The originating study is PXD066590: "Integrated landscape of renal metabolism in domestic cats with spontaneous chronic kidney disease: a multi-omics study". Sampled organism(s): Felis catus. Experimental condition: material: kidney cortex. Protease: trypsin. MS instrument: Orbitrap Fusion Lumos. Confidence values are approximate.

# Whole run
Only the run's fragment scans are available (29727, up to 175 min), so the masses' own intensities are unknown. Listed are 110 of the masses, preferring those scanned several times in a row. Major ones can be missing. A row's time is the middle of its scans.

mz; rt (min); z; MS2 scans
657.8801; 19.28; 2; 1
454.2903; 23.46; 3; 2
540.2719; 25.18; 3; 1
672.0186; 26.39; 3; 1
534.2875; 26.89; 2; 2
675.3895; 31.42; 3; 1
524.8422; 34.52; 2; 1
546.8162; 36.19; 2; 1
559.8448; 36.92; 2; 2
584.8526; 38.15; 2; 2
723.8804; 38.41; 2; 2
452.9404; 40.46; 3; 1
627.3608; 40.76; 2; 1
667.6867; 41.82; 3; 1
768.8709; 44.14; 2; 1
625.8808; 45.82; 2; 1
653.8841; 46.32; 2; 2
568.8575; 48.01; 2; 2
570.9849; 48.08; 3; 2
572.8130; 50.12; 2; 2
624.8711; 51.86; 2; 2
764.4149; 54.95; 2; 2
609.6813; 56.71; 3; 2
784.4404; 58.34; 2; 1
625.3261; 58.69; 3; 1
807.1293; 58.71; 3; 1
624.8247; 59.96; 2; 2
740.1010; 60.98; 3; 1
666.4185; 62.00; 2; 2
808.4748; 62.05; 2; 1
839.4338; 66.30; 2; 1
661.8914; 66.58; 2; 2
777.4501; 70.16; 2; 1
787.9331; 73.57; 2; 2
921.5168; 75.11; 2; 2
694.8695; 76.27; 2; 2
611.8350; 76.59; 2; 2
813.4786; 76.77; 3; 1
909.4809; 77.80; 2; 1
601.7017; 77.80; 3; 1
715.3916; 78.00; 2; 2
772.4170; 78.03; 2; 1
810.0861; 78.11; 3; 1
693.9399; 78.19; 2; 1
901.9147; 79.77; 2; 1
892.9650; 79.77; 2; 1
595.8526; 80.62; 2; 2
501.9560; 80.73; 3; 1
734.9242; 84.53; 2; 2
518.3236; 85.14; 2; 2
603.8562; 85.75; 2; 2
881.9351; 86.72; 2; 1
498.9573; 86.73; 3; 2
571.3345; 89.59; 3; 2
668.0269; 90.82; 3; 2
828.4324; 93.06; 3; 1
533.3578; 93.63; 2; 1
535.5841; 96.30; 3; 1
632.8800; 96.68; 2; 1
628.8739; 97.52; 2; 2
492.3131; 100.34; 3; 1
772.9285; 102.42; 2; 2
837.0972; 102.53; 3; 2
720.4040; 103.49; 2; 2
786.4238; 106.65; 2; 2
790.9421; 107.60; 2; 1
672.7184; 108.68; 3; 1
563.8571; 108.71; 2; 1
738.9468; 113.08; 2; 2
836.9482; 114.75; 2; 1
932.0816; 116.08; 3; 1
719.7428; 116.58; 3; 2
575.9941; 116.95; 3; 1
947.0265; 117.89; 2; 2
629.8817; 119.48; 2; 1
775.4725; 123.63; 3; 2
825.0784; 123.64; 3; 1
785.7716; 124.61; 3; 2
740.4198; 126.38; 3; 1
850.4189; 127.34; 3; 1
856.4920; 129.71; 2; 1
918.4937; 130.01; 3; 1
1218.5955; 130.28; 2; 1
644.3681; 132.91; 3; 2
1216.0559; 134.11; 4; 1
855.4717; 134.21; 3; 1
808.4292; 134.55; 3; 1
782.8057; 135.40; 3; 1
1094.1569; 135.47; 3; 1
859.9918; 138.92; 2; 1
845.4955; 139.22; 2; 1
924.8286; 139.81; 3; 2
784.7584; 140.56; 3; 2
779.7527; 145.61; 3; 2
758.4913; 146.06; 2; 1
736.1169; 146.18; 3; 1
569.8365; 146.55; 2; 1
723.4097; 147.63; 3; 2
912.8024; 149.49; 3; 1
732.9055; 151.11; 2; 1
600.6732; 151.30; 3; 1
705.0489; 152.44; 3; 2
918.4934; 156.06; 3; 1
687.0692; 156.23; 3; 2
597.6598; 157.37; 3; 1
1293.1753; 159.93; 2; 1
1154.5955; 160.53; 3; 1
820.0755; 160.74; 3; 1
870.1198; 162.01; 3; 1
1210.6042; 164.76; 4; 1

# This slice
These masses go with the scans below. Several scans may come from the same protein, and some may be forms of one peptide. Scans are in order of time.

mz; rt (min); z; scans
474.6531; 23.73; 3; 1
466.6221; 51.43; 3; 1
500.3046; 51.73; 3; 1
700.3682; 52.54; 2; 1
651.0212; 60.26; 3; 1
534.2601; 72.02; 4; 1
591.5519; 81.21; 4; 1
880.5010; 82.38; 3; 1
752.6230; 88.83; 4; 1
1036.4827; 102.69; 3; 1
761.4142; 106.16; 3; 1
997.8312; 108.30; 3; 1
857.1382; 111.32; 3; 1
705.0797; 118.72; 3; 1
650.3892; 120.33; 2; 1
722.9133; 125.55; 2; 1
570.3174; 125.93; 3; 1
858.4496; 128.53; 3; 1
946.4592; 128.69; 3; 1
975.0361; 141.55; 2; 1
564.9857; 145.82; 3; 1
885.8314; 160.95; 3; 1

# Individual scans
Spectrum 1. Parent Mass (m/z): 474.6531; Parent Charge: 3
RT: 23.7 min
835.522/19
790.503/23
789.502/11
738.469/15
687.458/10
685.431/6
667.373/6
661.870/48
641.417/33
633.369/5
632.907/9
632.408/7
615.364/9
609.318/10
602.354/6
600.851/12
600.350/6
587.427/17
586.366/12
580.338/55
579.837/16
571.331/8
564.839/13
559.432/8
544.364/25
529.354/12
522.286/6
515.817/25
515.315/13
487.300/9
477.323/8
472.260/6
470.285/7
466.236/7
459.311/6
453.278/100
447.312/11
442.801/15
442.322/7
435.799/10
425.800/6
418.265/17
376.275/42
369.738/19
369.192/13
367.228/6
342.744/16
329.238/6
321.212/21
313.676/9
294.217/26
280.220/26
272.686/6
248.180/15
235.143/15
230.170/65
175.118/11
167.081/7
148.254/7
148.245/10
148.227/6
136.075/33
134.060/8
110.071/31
Ranking:
1. [+229.1629]-K[+229.1629]PPPPAK[+229.1629] (confidence 0.99)
Fragment matches: cleaved tag (230.170) | y1 (376.275) | y4 (641.417) | b1^2 (294.217) | y3 (544.364) | y4^2 (321.212) | y5^2 (369.738) | y6 (835.522) | b1 (587.427) | y6^2 (418.265) | b2^2 (342.744) | y5 (738.469) | y2 (447.312) | a1 (559.432) | y3^2 (272.686)

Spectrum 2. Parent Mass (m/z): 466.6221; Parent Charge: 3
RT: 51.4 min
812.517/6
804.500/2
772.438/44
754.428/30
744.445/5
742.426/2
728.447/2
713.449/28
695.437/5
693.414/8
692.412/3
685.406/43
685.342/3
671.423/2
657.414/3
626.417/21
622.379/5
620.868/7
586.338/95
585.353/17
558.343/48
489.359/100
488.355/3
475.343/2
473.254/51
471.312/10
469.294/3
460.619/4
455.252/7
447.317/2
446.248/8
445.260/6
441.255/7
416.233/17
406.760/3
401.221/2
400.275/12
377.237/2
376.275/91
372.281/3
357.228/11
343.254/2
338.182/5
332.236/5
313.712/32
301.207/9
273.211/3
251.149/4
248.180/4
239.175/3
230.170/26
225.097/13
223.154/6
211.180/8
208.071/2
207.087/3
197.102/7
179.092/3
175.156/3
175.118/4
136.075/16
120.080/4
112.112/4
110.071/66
Ranking:
1. [+229.1629]-ADGIVSHLK[+229.1629] (confidence 0.99)
Fragment matches: y2 (489.359) | b4 (586.338) | y1 (376.275) | imm H (110.071) | b3 (473.254) | a4 (558.343) | b6 (772.438) | b5 (685.406) | y3^2 (313.712) | b6-H2O (754.428) | y4 (713.449) | cleaved tag (230.170) | y3 (626.417) | b2 (416.233) | SH internal (225.097) | y4^2 (357.228) | b1 (301.207) | b7-H2O^2 (446.248) | SH-CO internal (197.102) | b7^2 (455.252) | a3 (445.260) | y5 (812.517) | HL-CO internal (223.154) | a6 (744.445) | SHL internal (338.182) | y4-H2O (695.437) | HL internal (251.149) | precursor-H2O^3 (460.619) | a5 (657.414) | SH-H2O internal (207.087) | a1 (273.211) | y5^2 (406.760)

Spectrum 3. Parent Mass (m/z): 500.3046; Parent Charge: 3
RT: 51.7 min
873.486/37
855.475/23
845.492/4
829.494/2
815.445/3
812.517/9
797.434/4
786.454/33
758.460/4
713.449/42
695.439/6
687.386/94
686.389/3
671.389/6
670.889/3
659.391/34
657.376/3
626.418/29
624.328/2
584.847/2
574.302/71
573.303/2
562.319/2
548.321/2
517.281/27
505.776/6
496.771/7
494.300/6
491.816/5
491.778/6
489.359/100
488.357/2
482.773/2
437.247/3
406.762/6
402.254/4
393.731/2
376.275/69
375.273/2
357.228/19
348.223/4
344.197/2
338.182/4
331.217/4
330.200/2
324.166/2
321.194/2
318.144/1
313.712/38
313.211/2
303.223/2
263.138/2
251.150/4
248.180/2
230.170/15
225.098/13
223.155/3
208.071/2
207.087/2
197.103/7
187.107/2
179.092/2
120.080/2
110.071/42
Relative to scan 2, the neutral mass is about 101.05 Da heavier. The peaks in common include scan 2's y1, y2, y3, y3^2, y4, y4^2, y5 and y5^2. Moved by the same mass: scan 2's b1 to 402.254 (b2 here), b2 to 517.281 (b3 here), b3 to 574.302 (b4 here), b4 to 687.386 (b5 here), b5 to 786.454 (b6 here).
Ranking:
1. [+229.1629]-TADGIVSHLK[+229.1629] (confidence 0.99)
Fragment matches: y2 (489.359) | b5 (687.386) | b4 (574.302) | y1 (376.275) | imm H (110.071) | y4 (713.449) | y3^2 (313.712) | b7 (873.486) | a5 (659.391) | b6 (786.454) | y3 (626.418) | b3 (517.281) | b7-H2O (855.475) | y4^2 (357.228) | cleaved tag (230.170) | SH internal (225.098) | y5 (812.517) | SH-CO internal (197.103) | b8-H2O^2 (496.771) | y4-H2O (695.439) | b8^2 (505.776) | precursor-H2O^3 (494.300) | y5^2 (406.762) | y7^2 (491.816) | b2 (402.254) | a6 (758.460) | HL internal (251.150) | a7 (845.492) | y4-H2O^2 (348.223) | b1 (331.217) | SHL internal (338.182) | HL-CO internal (223.155) | IVSH internal (437.247) | b9^2 (562.319) | SH-H2O internal (207.087) | VSH internal (324.166) | y9^2 (584.847) | a1 (303.223) | VS internal (187.107)

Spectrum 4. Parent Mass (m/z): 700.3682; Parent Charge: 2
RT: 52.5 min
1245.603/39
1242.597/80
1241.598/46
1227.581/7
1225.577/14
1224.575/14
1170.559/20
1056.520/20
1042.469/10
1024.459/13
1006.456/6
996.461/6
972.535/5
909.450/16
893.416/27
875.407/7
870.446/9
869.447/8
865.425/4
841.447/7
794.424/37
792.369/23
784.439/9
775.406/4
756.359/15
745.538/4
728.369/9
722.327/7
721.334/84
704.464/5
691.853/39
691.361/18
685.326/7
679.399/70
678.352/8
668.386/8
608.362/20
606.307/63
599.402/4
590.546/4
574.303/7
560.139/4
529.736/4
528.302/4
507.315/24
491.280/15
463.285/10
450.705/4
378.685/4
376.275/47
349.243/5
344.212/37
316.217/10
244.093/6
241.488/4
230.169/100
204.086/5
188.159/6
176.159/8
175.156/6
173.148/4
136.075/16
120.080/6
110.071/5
Ranking:
1. [+229.1629]-NFDDATMK[+229.1629] (confidence 0.99)
Fragment matches: cleaved tag (230.169) | b4 (721.334) | y4 (679.399) | b3 (606.307) | y1 (376.275) | precursor-NH3^2 (691.853) | y5 (794.424) | b1 (344.212) | b6 (893.416) | y2 (507.315) | b5 (792.369) | y7 (1056.520) | y3 (608.362) | precursor-H2O^2 (691.361) | y6 (909.450) | b2 (491.280) | b7 (1024.459) | a1 (316.217) | a2 (463.285) | b6-H2O (875.407) | imm F (120.080) | b7-H2O (1006.456) | a7 (996.461) | a6 (865.425)

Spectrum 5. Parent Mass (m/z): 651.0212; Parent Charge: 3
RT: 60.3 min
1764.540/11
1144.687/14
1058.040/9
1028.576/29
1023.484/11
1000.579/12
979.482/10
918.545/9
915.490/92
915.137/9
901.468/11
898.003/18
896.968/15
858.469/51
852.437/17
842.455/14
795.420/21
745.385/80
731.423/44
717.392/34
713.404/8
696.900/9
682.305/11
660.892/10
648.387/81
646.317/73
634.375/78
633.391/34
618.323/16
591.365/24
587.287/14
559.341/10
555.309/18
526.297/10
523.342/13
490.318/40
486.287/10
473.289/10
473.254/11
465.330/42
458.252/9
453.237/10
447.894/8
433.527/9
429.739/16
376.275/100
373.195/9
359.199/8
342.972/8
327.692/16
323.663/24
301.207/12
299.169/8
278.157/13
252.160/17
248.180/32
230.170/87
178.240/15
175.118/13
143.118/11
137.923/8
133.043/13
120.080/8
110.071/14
Ranking:
1. [+229.1629]-AGQC[+57.0215]VIGLQM[+15.9949]GTNK[+229.1629] (confidence 0.99)
Fragment matches: y1 (376.275) | b7 (915.490) | cleaved tag (230.170) | y4 (648.387) | b5 (745.385) | b4 (646.317) | b6 (858.469) | y5-CH4SO (731.423) | y2 (490.318) | a5 (717.392) | b8 (1028.576) | y3 (591.365) | y5 (795.420) | a4 (618.323) | imm C(cam) (133.043) | b1 (301.207) | a8 (1000.579) | y2-NH3 (473.289) | b3 (486.287) | y6-H2O^2 (453.237) | GLQ internal (299.169)

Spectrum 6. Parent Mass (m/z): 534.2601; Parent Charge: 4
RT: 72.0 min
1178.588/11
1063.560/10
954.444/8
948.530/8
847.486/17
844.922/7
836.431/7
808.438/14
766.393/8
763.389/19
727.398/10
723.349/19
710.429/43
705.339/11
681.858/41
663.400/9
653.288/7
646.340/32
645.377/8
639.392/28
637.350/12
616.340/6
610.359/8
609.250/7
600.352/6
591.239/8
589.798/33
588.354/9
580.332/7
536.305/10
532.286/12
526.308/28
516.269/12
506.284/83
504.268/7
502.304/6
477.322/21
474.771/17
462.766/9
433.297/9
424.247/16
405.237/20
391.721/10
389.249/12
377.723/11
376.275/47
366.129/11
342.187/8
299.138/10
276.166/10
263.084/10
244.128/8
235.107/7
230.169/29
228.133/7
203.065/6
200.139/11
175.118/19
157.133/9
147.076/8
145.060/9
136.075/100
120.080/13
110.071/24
Ranking:
1. SGVSDYYALDDTHALHITR (confidence 0.99)
Fragment matches: imm Y (136.075) | y6 (710.429) | y12^2 (681.858) | y10^2 (589.798) | y11^2 (646.340) | y5 (639.392) | y4 (526.308) | imm H (110.071) | y1 (175.118) | y13^2 (763.389) | y8^2 (474.771) | y7 (847.486) | y7^2 (424.247) | y3 (389.249) | y9^2 (532.286) | SDY internal (366.129) | y10 (1178.588) | y9 (1063.560) | y2 (276.166) | b2 (145.060) | b6-H2O (591.239) | y8 (948.530) | b3 (244.128) | YA internal (235.107) | y14^2 (844.922) | b6 (609.250) | SD internal (203.065)

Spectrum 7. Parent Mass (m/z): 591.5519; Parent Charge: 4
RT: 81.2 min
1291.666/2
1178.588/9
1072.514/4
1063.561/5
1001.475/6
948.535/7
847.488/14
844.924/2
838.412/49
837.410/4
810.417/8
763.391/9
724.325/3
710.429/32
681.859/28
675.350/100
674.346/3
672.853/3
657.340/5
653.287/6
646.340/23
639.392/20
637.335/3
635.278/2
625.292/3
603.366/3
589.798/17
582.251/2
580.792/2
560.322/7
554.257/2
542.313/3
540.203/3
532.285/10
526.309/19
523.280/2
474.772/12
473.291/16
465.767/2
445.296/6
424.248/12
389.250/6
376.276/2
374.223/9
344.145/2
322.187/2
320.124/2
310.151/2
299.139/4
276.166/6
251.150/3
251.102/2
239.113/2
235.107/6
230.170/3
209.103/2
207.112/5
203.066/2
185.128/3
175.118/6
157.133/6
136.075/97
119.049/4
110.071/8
Against scan 6, the neutral mass is about 229.17 Da heavier. Recurring here: scan 6's y9, y9^2, y10, y10^2, y11^2, y12^2, y13^2 and y14^2. Shifted by that mass: scan 6's b2 to 374.223, b3 to 473.291, b6 to 838.412.
Ranking:
1. [+229.1629]-SGVSDYYALDDTHALHITR (confidence 0.99)
Fragment matches: b5 (675.350) | imm Y (136.075) | b6 (838.412) | y6 (710.429) | y12^2 (681.859) | y11^2 (646.340) | y5 (639.392) | y4 (526.309) | y10^2 (589.798) | b3 (473.291) | y7 (847.488) | y8^2 (474.772) | y7^2 (424.248) | y9^2 (532.285) | y13^2 (763.391) | y10 (1178.588) | b2 (374.223) | imm H (110.071) | a6 (810.417) | y8 (948.535) | b4 (560.322) | y1 (175.118) | y3 (389.250) | b7 (1001.475) | a3 (445.296) | YA internal (235.107) | AL-CO internal (157.133) | y2 (276.166) | y9 (1063.561) | b5-H2O (657.340) | YA-CO internal (207.112) | b8 (1072.514) | cleaved tag (230.170) | b4-H2O (542.313) | y11-H2O^2 (637.335) | y12-H2O^2 (672.853) | AL internal (185.128) | LH internal (251.150) | SD internal (203.066) | HAL internal (322.187) | y11 (1291.666) | TH internal (239.113) | HA internal (209.103) | y9-H2O^2 (523.280) | THA internal (310.151) | LDD internal (344.145) | y8-H2O^2 (465.767) | y14^2 (844.924) | y10-H2O^2 (580.792)

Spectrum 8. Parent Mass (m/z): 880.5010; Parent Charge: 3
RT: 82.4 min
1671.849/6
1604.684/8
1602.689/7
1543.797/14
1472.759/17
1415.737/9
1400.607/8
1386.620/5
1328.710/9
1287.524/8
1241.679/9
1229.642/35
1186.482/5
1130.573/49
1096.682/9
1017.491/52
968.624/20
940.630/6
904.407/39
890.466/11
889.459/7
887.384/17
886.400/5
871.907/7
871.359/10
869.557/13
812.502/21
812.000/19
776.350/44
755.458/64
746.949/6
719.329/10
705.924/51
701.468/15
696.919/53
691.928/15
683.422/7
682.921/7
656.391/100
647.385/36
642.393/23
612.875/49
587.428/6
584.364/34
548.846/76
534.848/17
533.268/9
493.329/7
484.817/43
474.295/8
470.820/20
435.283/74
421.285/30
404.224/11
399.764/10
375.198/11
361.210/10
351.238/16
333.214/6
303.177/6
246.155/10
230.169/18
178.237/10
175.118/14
Ranking:
1. [+229.1629]-K[+229.1629]NPAVQAGSVVLLQGGEETQR (confidence 0.99)
Fragment matches: b9^2 (656.391) | b6^2 (548.846) | b4^2 (435.283) | b11^2 (755.458) | b10-H2O^2 (696.919) | y9 (1017.491) | b10^2 (705.924) | b8^2 (612.875) | y10 (1130.573) | y7 (776.350) | b5^2 (484.817) | y8 (904.407) | b9-H2O^2 (647.385) | y11 (1229.642) | b7^2 (584.364) | b12^2 isotope (812.502) | b5 (968.624) | b12^2 (812.000) | cleaved tag (230.169) | y14 (1472.759) | y8-NH3 (887.384) | b2^2 (351.238) | b2 (701.468) | y1 (175.118) | y15 (1543.797) | b4 (869.557) | y3 (404.224) | y6 (719.329) | b3^2 (399.764) | y4 (533.268) | y12 (1328.710) | y13 (1415.737) | b6 (1096.682) | y16 (1671.849) | b1 (587.428) | b11-NH3^2 (746.949) | y2 (303.177) | a5 (940.630) | y8-H2O (886.400)

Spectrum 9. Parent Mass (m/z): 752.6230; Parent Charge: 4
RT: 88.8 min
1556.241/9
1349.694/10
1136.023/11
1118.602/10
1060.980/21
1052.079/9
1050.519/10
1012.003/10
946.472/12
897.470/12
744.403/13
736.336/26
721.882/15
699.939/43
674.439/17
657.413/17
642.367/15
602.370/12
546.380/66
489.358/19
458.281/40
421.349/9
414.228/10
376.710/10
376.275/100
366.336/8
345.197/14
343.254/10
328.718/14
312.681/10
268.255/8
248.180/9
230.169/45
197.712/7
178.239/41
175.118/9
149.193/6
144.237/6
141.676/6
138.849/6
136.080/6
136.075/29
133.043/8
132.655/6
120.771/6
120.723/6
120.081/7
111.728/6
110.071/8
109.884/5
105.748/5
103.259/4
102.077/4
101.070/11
Ranking:
1. [+229.1629]-DLPSQGSYTLM[+15.9949]QDHEGDVDQGLK[+229.1629] (confidence 0.90)
Fragment matches: y1 (376.275) | y3 (546.380) | cleaved tag (230.169) | b2 (458.281) | imm Y (136.075) | y2 (489.358) | y4 (674.439) | y4-NH3 (657.413) | b4 (642.367) | b1 (345.197) | imm Q (101.070) | imm H (110.071)

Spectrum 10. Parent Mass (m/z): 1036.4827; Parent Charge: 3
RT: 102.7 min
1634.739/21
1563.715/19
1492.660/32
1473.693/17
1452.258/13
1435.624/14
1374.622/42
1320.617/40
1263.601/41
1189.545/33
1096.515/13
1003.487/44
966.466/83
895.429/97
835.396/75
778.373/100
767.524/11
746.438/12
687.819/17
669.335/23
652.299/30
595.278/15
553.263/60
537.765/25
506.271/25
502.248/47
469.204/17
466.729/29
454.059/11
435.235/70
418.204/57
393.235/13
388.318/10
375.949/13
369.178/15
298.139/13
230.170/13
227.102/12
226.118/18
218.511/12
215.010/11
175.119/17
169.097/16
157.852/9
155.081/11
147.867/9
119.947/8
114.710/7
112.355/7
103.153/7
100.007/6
Ranking:
1. [+229.1629]-YC[+57.0215]PQGPAADGGAVAAGDGPAEAPEYAPYR (confidence 0.99)
Fragment matches: b4 (778.373) | y7 (895.429) | y8 (966.466) | b5 (835.396) | y3 (435.235) | b2 (553.263) | y3-NH3 (418.204) | b7 (1003.487) | b12 (1374.622) | y11 (1263.601) | y12 (1320.617) | b9 (1189.545) | y14 (1492.660) | y5-NH3 (652.299) | y4 (506.271) | y5 (669.335) | y16 (1634.739) | y15 (1563.715) | PQ internal (226.118) | b13 (1473.693) | y1 (175.119) | PAADGG internal (469.204) | PA internal (169.097) | PAEA internal (369.178) | cleaved tag (230.170) | b1 (393.235) | PAE internal (298.139) | PE internal (227.102) | GP internal (155.081)

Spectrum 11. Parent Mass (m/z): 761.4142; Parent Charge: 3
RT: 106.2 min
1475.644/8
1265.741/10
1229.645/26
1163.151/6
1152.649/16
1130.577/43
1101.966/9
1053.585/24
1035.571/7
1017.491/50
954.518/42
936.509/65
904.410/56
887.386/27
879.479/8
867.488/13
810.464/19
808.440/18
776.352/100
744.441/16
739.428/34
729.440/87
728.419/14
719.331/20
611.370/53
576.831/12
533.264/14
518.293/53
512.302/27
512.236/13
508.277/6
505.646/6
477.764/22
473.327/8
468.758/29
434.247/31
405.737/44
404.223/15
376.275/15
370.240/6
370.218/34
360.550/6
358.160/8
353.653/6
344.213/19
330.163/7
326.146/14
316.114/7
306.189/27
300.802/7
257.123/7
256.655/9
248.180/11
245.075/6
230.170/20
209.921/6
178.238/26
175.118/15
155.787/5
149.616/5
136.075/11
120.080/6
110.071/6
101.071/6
Relative to scan 8, the neutral mass is about 357.26 Da lighter. The peaks in common include that scan's y3, y4, y6, y7, y8, y9, y10 and y11. Shifted by that mass: scan 8's b2 to 344.213 (b1 here), b4 to 512.302 (b3 here), b5 to 611.370 (b4 here), b6 to 739.428 (b5 here).
Ranking:
1. [+229.1629]-NPAVQAGSVVLLQGGEETQR (confidence 0.99)
Fragment matches: y7 (776.352) | b8-H2O (936.509) | y8 (904.410) | b4 (611.370) | y9 (1017.491) | y10 (1130.577) | b8 (954.518) | b5 (739.428) | y8-NH3 (887.386) | b3 (512.302) | y11 (1229.645) | b9 (1053.585) | cleaved tag (230.170) | y6 (719.331) | b6 (810.464) | b1 (344.213) | b10 (1152.649) | y3 (404.223) | y1 (175.118) | y4 (533.264) | b7 (867.488) | b11 (1265.741) | GEE internal (316.114) | b9-H2O (1035.571) | QAG internal (257.123) | imm Q (101.071)

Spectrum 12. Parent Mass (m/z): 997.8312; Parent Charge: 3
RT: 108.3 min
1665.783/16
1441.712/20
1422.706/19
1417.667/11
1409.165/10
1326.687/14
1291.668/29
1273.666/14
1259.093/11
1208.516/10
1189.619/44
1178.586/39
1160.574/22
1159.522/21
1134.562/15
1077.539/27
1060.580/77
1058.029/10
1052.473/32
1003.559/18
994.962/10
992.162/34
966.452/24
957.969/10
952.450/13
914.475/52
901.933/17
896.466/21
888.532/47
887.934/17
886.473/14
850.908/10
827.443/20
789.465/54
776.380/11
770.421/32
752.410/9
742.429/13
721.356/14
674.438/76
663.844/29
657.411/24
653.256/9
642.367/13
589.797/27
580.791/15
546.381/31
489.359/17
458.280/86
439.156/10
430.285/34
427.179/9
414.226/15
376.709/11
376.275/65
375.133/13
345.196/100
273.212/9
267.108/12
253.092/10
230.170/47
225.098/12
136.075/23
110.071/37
Compared with scan 9, this peptide measures about 15.99 Da lighter. The peaks in common include that scan's b1, b2, b4, y1, y2, y3 and y4.
Ranking:
1. [+229.1629]-DLPSQGSYTLMQDHEGDVDQGLK[+229.1629] (confidence 0.99)
Fragment matches: b1 (345.196) | b2 (458.280) | y8 (1060.580) | y4 (674.438) | y1 (376.275) | y5 (789.465) | b7 (914.475) | y6 (888.532) | cleaved tag (230.170) | y9 (1189.619) | b9 (1178.586) | imm H (110.071) | a2 (430.285) | b5 (770.421) | b17^2 (1052.473) | y3 (546.381) | b10 (1291.668) | y10^2 (663.844) | b8 (1077.539) | y4-NH3 (657.411) | b15^2 (966.452) | imm Y (136.075) | b9-H2O (1160.574) | b7-H2O (896.466) | b19^2 (1159.522) | b6 (827.443) | y11 (1441.712) | b11 (1422.706) | y7 (1003.559) | y2 (489.359) | b14^2 (901.933) | b13 (1665.783) | y10 (1326.687) | b10-H2O (1273.666) | y11^2 (721.356) | b4 (642.367) | a5 (742.429) | MQD internal (375.133) | HE internal (267.108) | DH-CO internal (225.098) | y21-NH3^2 (1259.093) | y12-H2O^2 (776.380) | DH internal (253.092) | DHEG internal (439.156) | y15^2 (957.969) | b16^2 (994.962) | y13^2 (850.908) | b5-H2O (752.410)

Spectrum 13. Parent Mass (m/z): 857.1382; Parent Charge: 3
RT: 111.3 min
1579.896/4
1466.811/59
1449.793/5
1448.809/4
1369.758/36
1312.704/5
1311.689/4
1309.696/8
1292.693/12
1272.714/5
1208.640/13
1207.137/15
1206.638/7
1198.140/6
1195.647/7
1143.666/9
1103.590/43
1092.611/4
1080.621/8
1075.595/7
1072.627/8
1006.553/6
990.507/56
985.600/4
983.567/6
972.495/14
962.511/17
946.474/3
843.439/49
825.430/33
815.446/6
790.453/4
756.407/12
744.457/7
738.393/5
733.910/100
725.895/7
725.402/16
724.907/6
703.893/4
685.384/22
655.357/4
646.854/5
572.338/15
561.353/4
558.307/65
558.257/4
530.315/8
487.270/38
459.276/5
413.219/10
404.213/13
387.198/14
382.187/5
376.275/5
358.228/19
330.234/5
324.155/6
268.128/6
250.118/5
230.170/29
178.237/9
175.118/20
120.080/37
Ranking:
1. [+229.1629]-QEAPTSFLPPEASQLK[+229.1629]PDR (confidence 0.99)
Fragment matches: y11^2 (733.910) | b3 (558.307) | y11 (1466.811) | b7 (990.507) | b6 (843.439) | b8 (1103.590) | b2 (487.270) | imm F (120.080) | y10 (1369.758) | b6-H2O (825.430) | cleaved tag (230.170) | y10^2 (685.384) | y1 (175.118) | b1 (358.228) | a7 (962.511) | y11-NH3^2 (725.402) | y8^2 (572.338) | b7-H2O (972.495) | y3 (387.198) | b5 (756.407) | y8 (1143.666) | a3 (530.315) | y7 (1072.627) | y4 (744.457) | a8 (1075.595) | PPE internal (324.155) | a6 (815.446) | b18^2 (1198.140) | y16^2 (1006.553) | y11-H2O^2 (724.907) | b5-H2O (738.393) | a2 (459.276) | a1 (330.234) | y9 (1272.714) | y11-NH3 (1449.793) | y12^2 (790.453) | y12 (1579.896) | y6 (985.600) | b4 (655.357) | y11-H2O (1448.809)

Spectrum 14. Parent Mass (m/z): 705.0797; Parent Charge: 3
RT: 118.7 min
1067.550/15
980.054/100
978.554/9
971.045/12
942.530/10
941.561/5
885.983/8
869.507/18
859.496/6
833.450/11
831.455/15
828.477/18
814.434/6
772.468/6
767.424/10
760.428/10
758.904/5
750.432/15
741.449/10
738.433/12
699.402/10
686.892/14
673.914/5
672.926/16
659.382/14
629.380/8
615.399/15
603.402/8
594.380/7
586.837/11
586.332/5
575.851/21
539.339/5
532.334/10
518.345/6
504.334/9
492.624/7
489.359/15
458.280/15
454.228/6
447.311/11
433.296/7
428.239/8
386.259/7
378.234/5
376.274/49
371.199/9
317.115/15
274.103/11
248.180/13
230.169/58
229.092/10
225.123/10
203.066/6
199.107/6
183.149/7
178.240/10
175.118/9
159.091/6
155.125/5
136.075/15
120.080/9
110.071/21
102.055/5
Ranking:
1. [+229.1629]-LDNNK[+229.1629]ELSFFAK[+229.1629] (confidence 0.99)
Fragment matches: cleaved tag (230.169) | y1 (376.274) | y5 (828.477) | b2 (458.280) | b8^2 (686.892) | b6^2 (586.837) | y2 (447.311) | b9^2 (760.428) | precursor-NH3^3 (699.402) | y4 (741.449) | imm F (120.080) | y11^2 (885.983) | y3 (594.380) | y6 (941.561) | imm E (102.055)

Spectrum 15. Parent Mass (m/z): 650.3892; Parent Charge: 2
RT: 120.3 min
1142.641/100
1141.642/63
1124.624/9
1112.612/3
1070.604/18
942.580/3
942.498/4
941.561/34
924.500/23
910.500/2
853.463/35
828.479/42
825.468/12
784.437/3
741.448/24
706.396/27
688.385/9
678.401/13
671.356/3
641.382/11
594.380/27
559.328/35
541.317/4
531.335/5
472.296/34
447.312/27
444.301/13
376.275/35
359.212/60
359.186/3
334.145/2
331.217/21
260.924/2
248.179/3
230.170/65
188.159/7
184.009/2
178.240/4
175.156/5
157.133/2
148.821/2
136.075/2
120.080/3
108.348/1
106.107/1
Against scan 14, the neutral mass is about 813.45 Da lighter. Shared peaks include scan 14's y1, y2, y3, y4, y5 and y6.
Ranking:
1. [+229.1629]-ELSFFAK[+229.1629] (confidence 0.99)
Fragment matches: cleaved tag (230.170) | b1 (359.212) | y5 (828.479) | b3 (559.328) | y1 (376.275) | b5 (853.463) | y6 (941.561) | b2 (472.296) | b4 (706.396) | y2 (447.312) | y3 (594.380) | y4 (741.448) | b6 (924.500) | a1 (331.217) | a4 (678.401) | a2 (444.301) | a5 (825.468) | precursor-H2O^2 (641.382) | b4-H2O (688.385) | a3 (531.335) | b3-H2O (541.317) | imm F (120.080)

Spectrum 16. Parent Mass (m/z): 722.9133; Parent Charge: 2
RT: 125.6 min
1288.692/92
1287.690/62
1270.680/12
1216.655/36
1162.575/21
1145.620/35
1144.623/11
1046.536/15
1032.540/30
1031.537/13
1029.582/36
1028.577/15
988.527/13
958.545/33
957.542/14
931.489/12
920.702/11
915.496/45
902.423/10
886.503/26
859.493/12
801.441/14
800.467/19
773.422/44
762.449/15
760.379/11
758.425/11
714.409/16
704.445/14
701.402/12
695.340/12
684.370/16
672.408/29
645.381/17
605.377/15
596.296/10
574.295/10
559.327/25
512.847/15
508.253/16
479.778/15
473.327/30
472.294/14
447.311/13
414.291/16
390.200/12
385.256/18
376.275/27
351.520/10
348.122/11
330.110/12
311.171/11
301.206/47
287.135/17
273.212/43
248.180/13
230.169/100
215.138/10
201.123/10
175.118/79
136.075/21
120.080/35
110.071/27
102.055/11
Ranking:
1. [+229.1629]-ALTEELAALER (confidence 0.99)
Fragment matches: cleaved tag (230.169) | y1 (175.118) | b1 (301.206) | b5 (773.422) | a1 (273.212) | y6 (672.408) | b6 (886.503) | y5 (559.327) | y2-NH3 (287.135) | precursor-NH3^2 (714.409) | b2 (414.291) | b8 (1028.577) | y7 (801.441) | b7 (957.542) | y9 (1031.537) | y10 (1144.623) | imm E (102.055)

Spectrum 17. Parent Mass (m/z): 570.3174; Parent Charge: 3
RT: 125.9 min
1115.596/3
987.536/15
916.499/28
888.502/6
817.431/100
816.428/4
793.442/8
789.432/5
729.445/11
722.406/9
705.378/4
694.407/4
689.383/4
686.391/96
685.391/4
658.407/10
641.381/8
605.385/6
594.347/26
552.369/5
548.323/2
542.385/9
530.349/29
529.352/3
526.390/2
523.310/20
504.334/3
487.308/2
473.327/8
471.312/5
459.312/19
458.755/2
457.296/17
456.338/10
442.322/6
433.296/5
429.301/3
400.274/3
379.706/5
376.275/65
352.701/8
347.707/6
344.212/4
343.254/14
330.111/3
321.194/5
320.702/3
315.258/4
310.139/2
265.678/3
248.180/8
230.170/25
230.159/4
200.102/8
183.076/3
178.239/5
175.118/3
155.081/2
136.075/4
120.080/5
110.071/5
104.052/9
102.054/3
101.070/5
Ranking:
1. [+229.1629]-LIDDMVAQAM[+15.9949]K[+229.1629] (confidence 0.99)
Fragment matches: b5 (817.431) | b4 (686.391) | y1 (376.275) | y3-CH4SO (530.349) | b6 (916.499) | y3 (594.347) | cleaved tag (230.170) | y2 (523.310) | y2-CH4SO (459.312) | b7 (987.536) | b1 (343.254) | y5-CH4SO (729.445) | b2 (456.338) | y4-CH4SO (658.407) | y4 (722.406) | imm M (104.052) | y5 (793.442) | AQ internal (200.102) | a6 (888.502) | a5 (789.432) | imm Q (101.070) | a1 (315.258) | y4-NH3 (705.378) | b8 (1115.596)

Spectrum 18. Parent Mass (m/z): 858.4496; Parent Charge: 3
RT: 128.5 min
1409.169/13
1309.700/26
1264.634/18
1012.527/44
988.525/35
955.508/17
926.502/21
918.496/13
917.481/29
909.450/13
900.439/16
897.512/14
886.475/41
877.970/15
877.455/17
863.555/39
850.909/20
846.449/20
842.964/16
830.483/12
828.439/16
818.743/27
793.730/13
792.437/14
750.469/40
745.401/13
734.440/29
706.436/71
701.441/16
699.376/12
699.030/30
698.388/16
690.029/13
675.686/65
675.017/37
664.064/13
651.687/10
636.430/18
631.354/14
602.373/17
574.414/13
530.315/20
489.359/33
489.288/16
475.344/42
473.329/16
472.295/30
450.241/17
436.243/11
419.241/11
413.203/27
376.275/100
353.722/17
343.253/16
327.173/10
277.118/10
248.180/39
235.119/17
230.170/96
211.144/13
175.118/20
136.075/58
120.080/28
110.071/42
Ranking:
1. [+229.1629]-NSVTGGTAAFEPSLDYC[+57.0215]VVK[+229.1629] (confidence 0.99)
Fragment matches: y1 (376.275) | cleaved tag (230.170) | imm Y (136.075) | y6 (1012.527) | y2 (475.344) | b9 (988.525) | b8 (917.481) | y4 (734.440) | imm F (120.080) | PSLD internal (413.203) | y9 (1309.700) | b7 (846.449) | b3 (530.315) | b11 (1264.634) | b7-H2O (828.439) | y5 (897.512) | b4 (631.354) | b6 (745.401) | y3 (574.414)
Another precursor seems to contribute: [+229.1629]-TTGIVM[+15.9949]DSGDGVTHTVPIYEGYALPHAILR (4+), giving y1 (175.118) | b3 (489.288) | b4 (602.373) | b5 (701.441) | y6 (706.436)

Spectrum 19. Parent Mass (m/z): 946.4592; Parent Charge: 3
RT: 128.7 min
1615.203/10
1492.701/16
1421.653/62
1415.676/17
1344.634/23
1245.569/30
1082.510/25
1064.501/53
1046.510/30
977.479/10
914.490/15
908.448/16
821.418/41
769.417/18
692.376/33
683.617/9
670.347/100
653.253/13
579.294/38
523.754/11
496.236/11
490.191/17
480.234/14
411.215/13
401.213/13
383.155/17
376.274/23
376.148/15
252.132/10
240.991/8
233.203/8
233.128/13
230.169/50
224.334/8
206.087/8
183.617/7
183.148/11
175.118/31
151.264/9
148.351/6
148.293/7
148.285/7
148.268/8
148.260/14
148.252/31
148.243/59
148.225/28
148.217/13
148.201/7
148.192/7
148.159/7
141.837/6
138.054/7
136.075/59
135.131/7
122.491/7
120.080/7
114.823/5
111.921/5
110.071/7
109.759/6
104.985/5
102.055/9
Ranking:
1. [+229.1629]-YADIESSSYVAPYDNYVPTAPER at M+1 (confidence 0.99)
Fragment matches: y6 (670.347) | y12 (1421.653) | imm Y (136.075) | b8-H2O (1064.501) | cleaved tag (230.169) | b5 (821.418) | b3 (579.294) | b4 (692.376) | y1 (175.118) | y9 (1046.510) | b9 (1245.569) | b8 (1082.510) | b10 (1344.634) | y7 (769.417) | PYDN internal (490.191) | b11 (1415.676) | b6 (908.448) | y13 (1492.701) | PYD internal (376.148) | y3 (401.213) | PYDNY internal (653.253) | PTAPE internal (496.236) | b7-H2O (977.479) | imm E (102.055)

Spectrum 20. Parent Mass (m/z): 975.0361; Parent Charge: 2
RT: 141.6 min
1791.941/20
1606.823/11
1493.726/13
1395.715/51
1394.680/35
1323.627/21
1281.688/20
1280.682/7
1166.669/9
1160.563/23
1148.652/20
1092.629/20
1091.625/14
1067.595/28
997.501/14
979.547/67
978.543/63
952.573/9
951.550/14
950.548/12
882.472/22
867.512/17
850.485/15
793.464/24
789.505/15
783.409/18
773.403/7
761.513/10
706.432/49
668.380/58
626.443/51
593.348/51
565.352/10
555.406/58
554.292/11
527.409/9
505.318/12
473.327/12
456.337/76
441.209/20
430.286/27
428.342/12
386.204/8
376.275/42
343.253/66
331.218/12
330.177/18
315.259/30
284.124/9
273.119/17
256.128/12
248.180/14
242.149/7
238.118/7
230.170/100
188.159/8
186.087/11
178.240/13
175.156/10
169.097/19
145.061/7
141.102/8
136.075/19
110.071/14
Ranking:
1. [+229.1629]-LLVAYYDVDYEK[+229.1629] (confidence 0.99)
Fragment matches: cleaved tag (230.170) | b2 (456.337) | b1 (343.253) | y3 (668.380) | b3 (555.406) | b4 (626.443) | y1 (376.275) | a1 (315.259) | b7 (1067.595) | y7 (1160.563) | y5 (882.472) | y8 (1323.627) | b9 (1281.688) | b8-H2O (1148.652) | imm Y (136.075) | y4 (783.409) | b5 (789.505) | y6 (997.501) | y10 (1493.726) | a2 (428.342) | y2 (505.318) | y11 (1606.823) | a5 (761.513) | b6 (952.573) | a3 (527.409) | b8 (1166.669)

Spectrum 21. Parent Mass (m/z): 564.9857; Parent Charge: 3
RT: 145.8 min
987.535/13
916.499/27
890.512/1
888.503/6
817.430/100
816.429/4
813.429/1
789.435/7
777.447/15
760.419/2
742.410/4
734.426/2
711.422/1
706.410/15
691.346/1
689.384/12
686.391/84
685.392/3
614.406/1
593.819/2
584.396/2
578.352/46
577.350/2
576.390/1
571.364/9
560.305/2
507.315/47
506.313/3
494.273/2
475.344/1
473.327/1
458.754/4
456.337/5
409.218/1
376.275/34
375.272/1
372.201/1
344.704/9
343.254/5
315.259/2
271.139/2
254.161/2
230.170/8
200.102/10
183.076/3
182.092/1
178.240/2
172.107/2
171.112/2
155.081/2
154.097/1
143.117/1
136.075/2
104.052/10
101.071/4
Against scan 17, this peptide measures about 16.00 Da lighter. The peaks in common include that scan's b1, b2, b4, b5, b6, b7 and y1. Moved by the same mass: that scan's y2 to 507.315, y3 to 578.352, y4 to 706.410, y5 to 777.447.
Ranking:
1. [+229.1629]-LIDDMVAQAMK[+229.1629] (confidence 0.99)
Fragment matches: b5 (817.430) | b4 (686.391) | y2 (507.315) | y3 (578.352) | y1 (376.275) | b6 (916.499) | y5 (777.447) | y4 (706.410) | b7 (987.535) | y4-NH3 (689.384) | AQ internal (200.102) | imm M (104.052) | b3 (571.364) | cleaved tag (230.170) | a5 (789.435) | a6 (888.503) | b2 (456.337) | b1 (343.254) | imm Q (101.071) | AQA internal (271.139) | a1 (315.259) | y2^2 (254.161) | AQ-CO internal (172.107) | y5-NH3 (760.419) | VA internal (171.112) | VA-CO internal (143.117)

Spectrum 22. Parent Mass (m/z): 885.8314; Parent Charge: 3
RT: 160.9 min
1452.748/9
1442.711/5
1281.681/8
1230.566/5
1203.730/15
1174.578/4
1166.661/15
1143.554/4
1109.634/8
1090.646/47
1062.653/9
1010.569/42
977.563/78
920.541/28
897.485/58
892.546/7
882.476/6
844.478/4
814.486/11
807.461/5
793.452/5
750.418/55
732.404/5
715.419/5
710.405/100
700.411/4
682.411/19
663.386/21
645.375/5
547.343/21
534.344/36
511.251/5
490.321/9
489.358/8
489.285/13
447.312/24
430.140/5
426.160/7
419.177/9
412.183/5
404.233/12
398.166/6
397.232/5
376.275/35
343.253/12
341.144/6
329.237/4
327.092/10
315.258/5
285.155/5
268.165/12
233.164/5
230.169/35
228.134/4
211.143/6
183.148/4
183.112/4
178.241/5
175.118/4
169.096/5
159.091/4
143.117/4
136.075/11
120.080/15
Ranking:
1. [+229.1629]-IFGYPIGIIGNN[+0.9840]GVLFSESAK[+229.1629] (confidence 0.85)
Fragment matches: b4 (710.405) | b7 (977.563) | y6 (897.485) | y5 (750.418) | b8 (1090.646) | y7 (1010.569) | y3 (534.344) | y1 (376.275) | cleaved tag (230.169) | b6 (920.541) | y2 (447.312) | y4 (663.386) | b3 (547.343) | a4 (682.411) | imm F (120.080) | b9 (1203.730) | y9 (1166.661) | PIG internal (268.165) | b1 (343.253) | imm Y (136.075) | a8 (1062.653) | y12 (1452.748) | b2 (490.321) | y8 (1109.634) | y10 (1281.681) | a6 (892.546) | PI internal (211.143) | y4-H2O (645.375) | a1 (315.258) | b5 (807.461) | IGN internal (285.155) | y5-H2O (732.404) | PI-CO internal (183.148)

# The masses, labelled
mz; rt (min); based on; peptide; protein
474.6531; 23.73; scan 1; [+229.1629]-K[+229.1629]PPPPAK[+229.1629]; CD2AP
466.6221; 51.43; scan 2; [+229.1629]-ADGIVSHLK[+229.1629]; PDIA3
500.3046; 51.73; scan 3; [+229.1629]-TADGIVSHLK[+229.1629]; PDIA3
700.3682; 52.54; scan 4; [+229.1629]-NFDDATMK[+229.1629]; CNN2
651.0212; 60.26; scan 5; [+229.1629]-AGQC[+57.0215]VIGLQM[+15.9949]GTNK[+229.1629]; CNN2
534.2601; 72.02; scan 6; SGVSDYYALDDTHALHITR; MCCC2
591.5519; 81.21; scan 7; [+229.1629]-SGVSDYYALDDTHALHITR; MCCC2
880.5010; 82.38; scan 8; [+229.1629]-K[+229.1629]NPAVQAGSVVLLQGGEETQR; PEPD
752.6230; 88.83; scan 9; [+229.1629]-DLPSQGSYTLM[+15.9949]QDHEGDVDQGLK[+229.1629]; MAPT
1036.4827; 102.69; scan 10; [+229.1629]-YC[+57.0215]PQGPAADGGAVAAGDGPAEAPEYAPYR; CNN2
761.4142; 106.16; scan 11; [+229.1629]-NPAVQAGSVVLLQGGEETQR; PEPD
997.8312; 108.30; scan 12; [+229.1629]-DLPSQGSYTLMQDHEGDVDQGLK[+229.1629]; MAPT
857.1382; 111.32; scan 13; [+229.1629]-QEAPTSFLPPEASQLK[+229.1629]PDR; HNRNPUL1
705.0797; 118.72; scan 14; [+229.1629]-LDNNK[+229.1629]ELSFFAK[+229.1629]; IDH1
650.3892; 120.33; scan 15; [+229.1629]-ELSFFAK[+229.1629]; IDH1
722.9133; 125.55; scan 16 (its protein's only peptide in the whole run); [+229.1629]-ALTEELAALER; HSD17B11 (rests on one peptide)
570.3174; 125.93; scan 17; [+229.1629]-LIDDMVAQAM[+15.9949]K[+229.1629]; IDH1
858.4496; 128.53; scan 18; [+229.1629]-NSVTGGTAAFEPSLDYC[+57.0215]VVK[+229.1629]; CAD
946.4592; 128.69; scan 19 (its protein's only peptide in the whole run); [+229.1629]-YADIESSSYVAPYDNYVPTAPER at M+1; PDGFRB (rests on one peptide)
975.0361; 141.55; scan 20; [+229.1629]-LLVAYYDVDYEK[+229.1629]; PDIA3
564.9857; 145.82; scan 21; [+229.1629]-LIDDMVAQAMK[+229.1629]; IDH1
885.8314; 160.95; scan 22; [+229.1629]-IFGYPIGIIGNN[+0.9840]GVLFSESAK[+229.1629]; MCCC2

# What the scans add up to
- Scans 2, 3 and 20: 3 peptides of Protein disulfide-isomerase (PDIA3, A0ABI8ACP4). These scans cover residues 120-129 and 260-271 of its 505 residues.
- Scans 4, 5 and 10: 3 peptides of Calponin (CNN2, A0ABI8A900). These scans cover residues 153-174 and 273-301 of its 307 residues.
- Scans 6, 7 and 22: 2 peptides of methylcrotonoyl-CoA carboxylase (MCCC2, A0ABI8ABF5). These scans cover residues 312-330 and 404-424 of its 605 residues.
- Scans 8 and 11: 2 peptides of Xaa-Pro dipeptidase (PEPD, A0ABI7X468). These scans cover residues 36-56 of its 477 residues.
- Scans 14, 15, 17 and 21: 3 peptides of Isocitrate dehydrogenase [NADP] (IDH1, A0ABI7YFB6). These scans cover residues 261-271 and 357-368 of its 425 residues.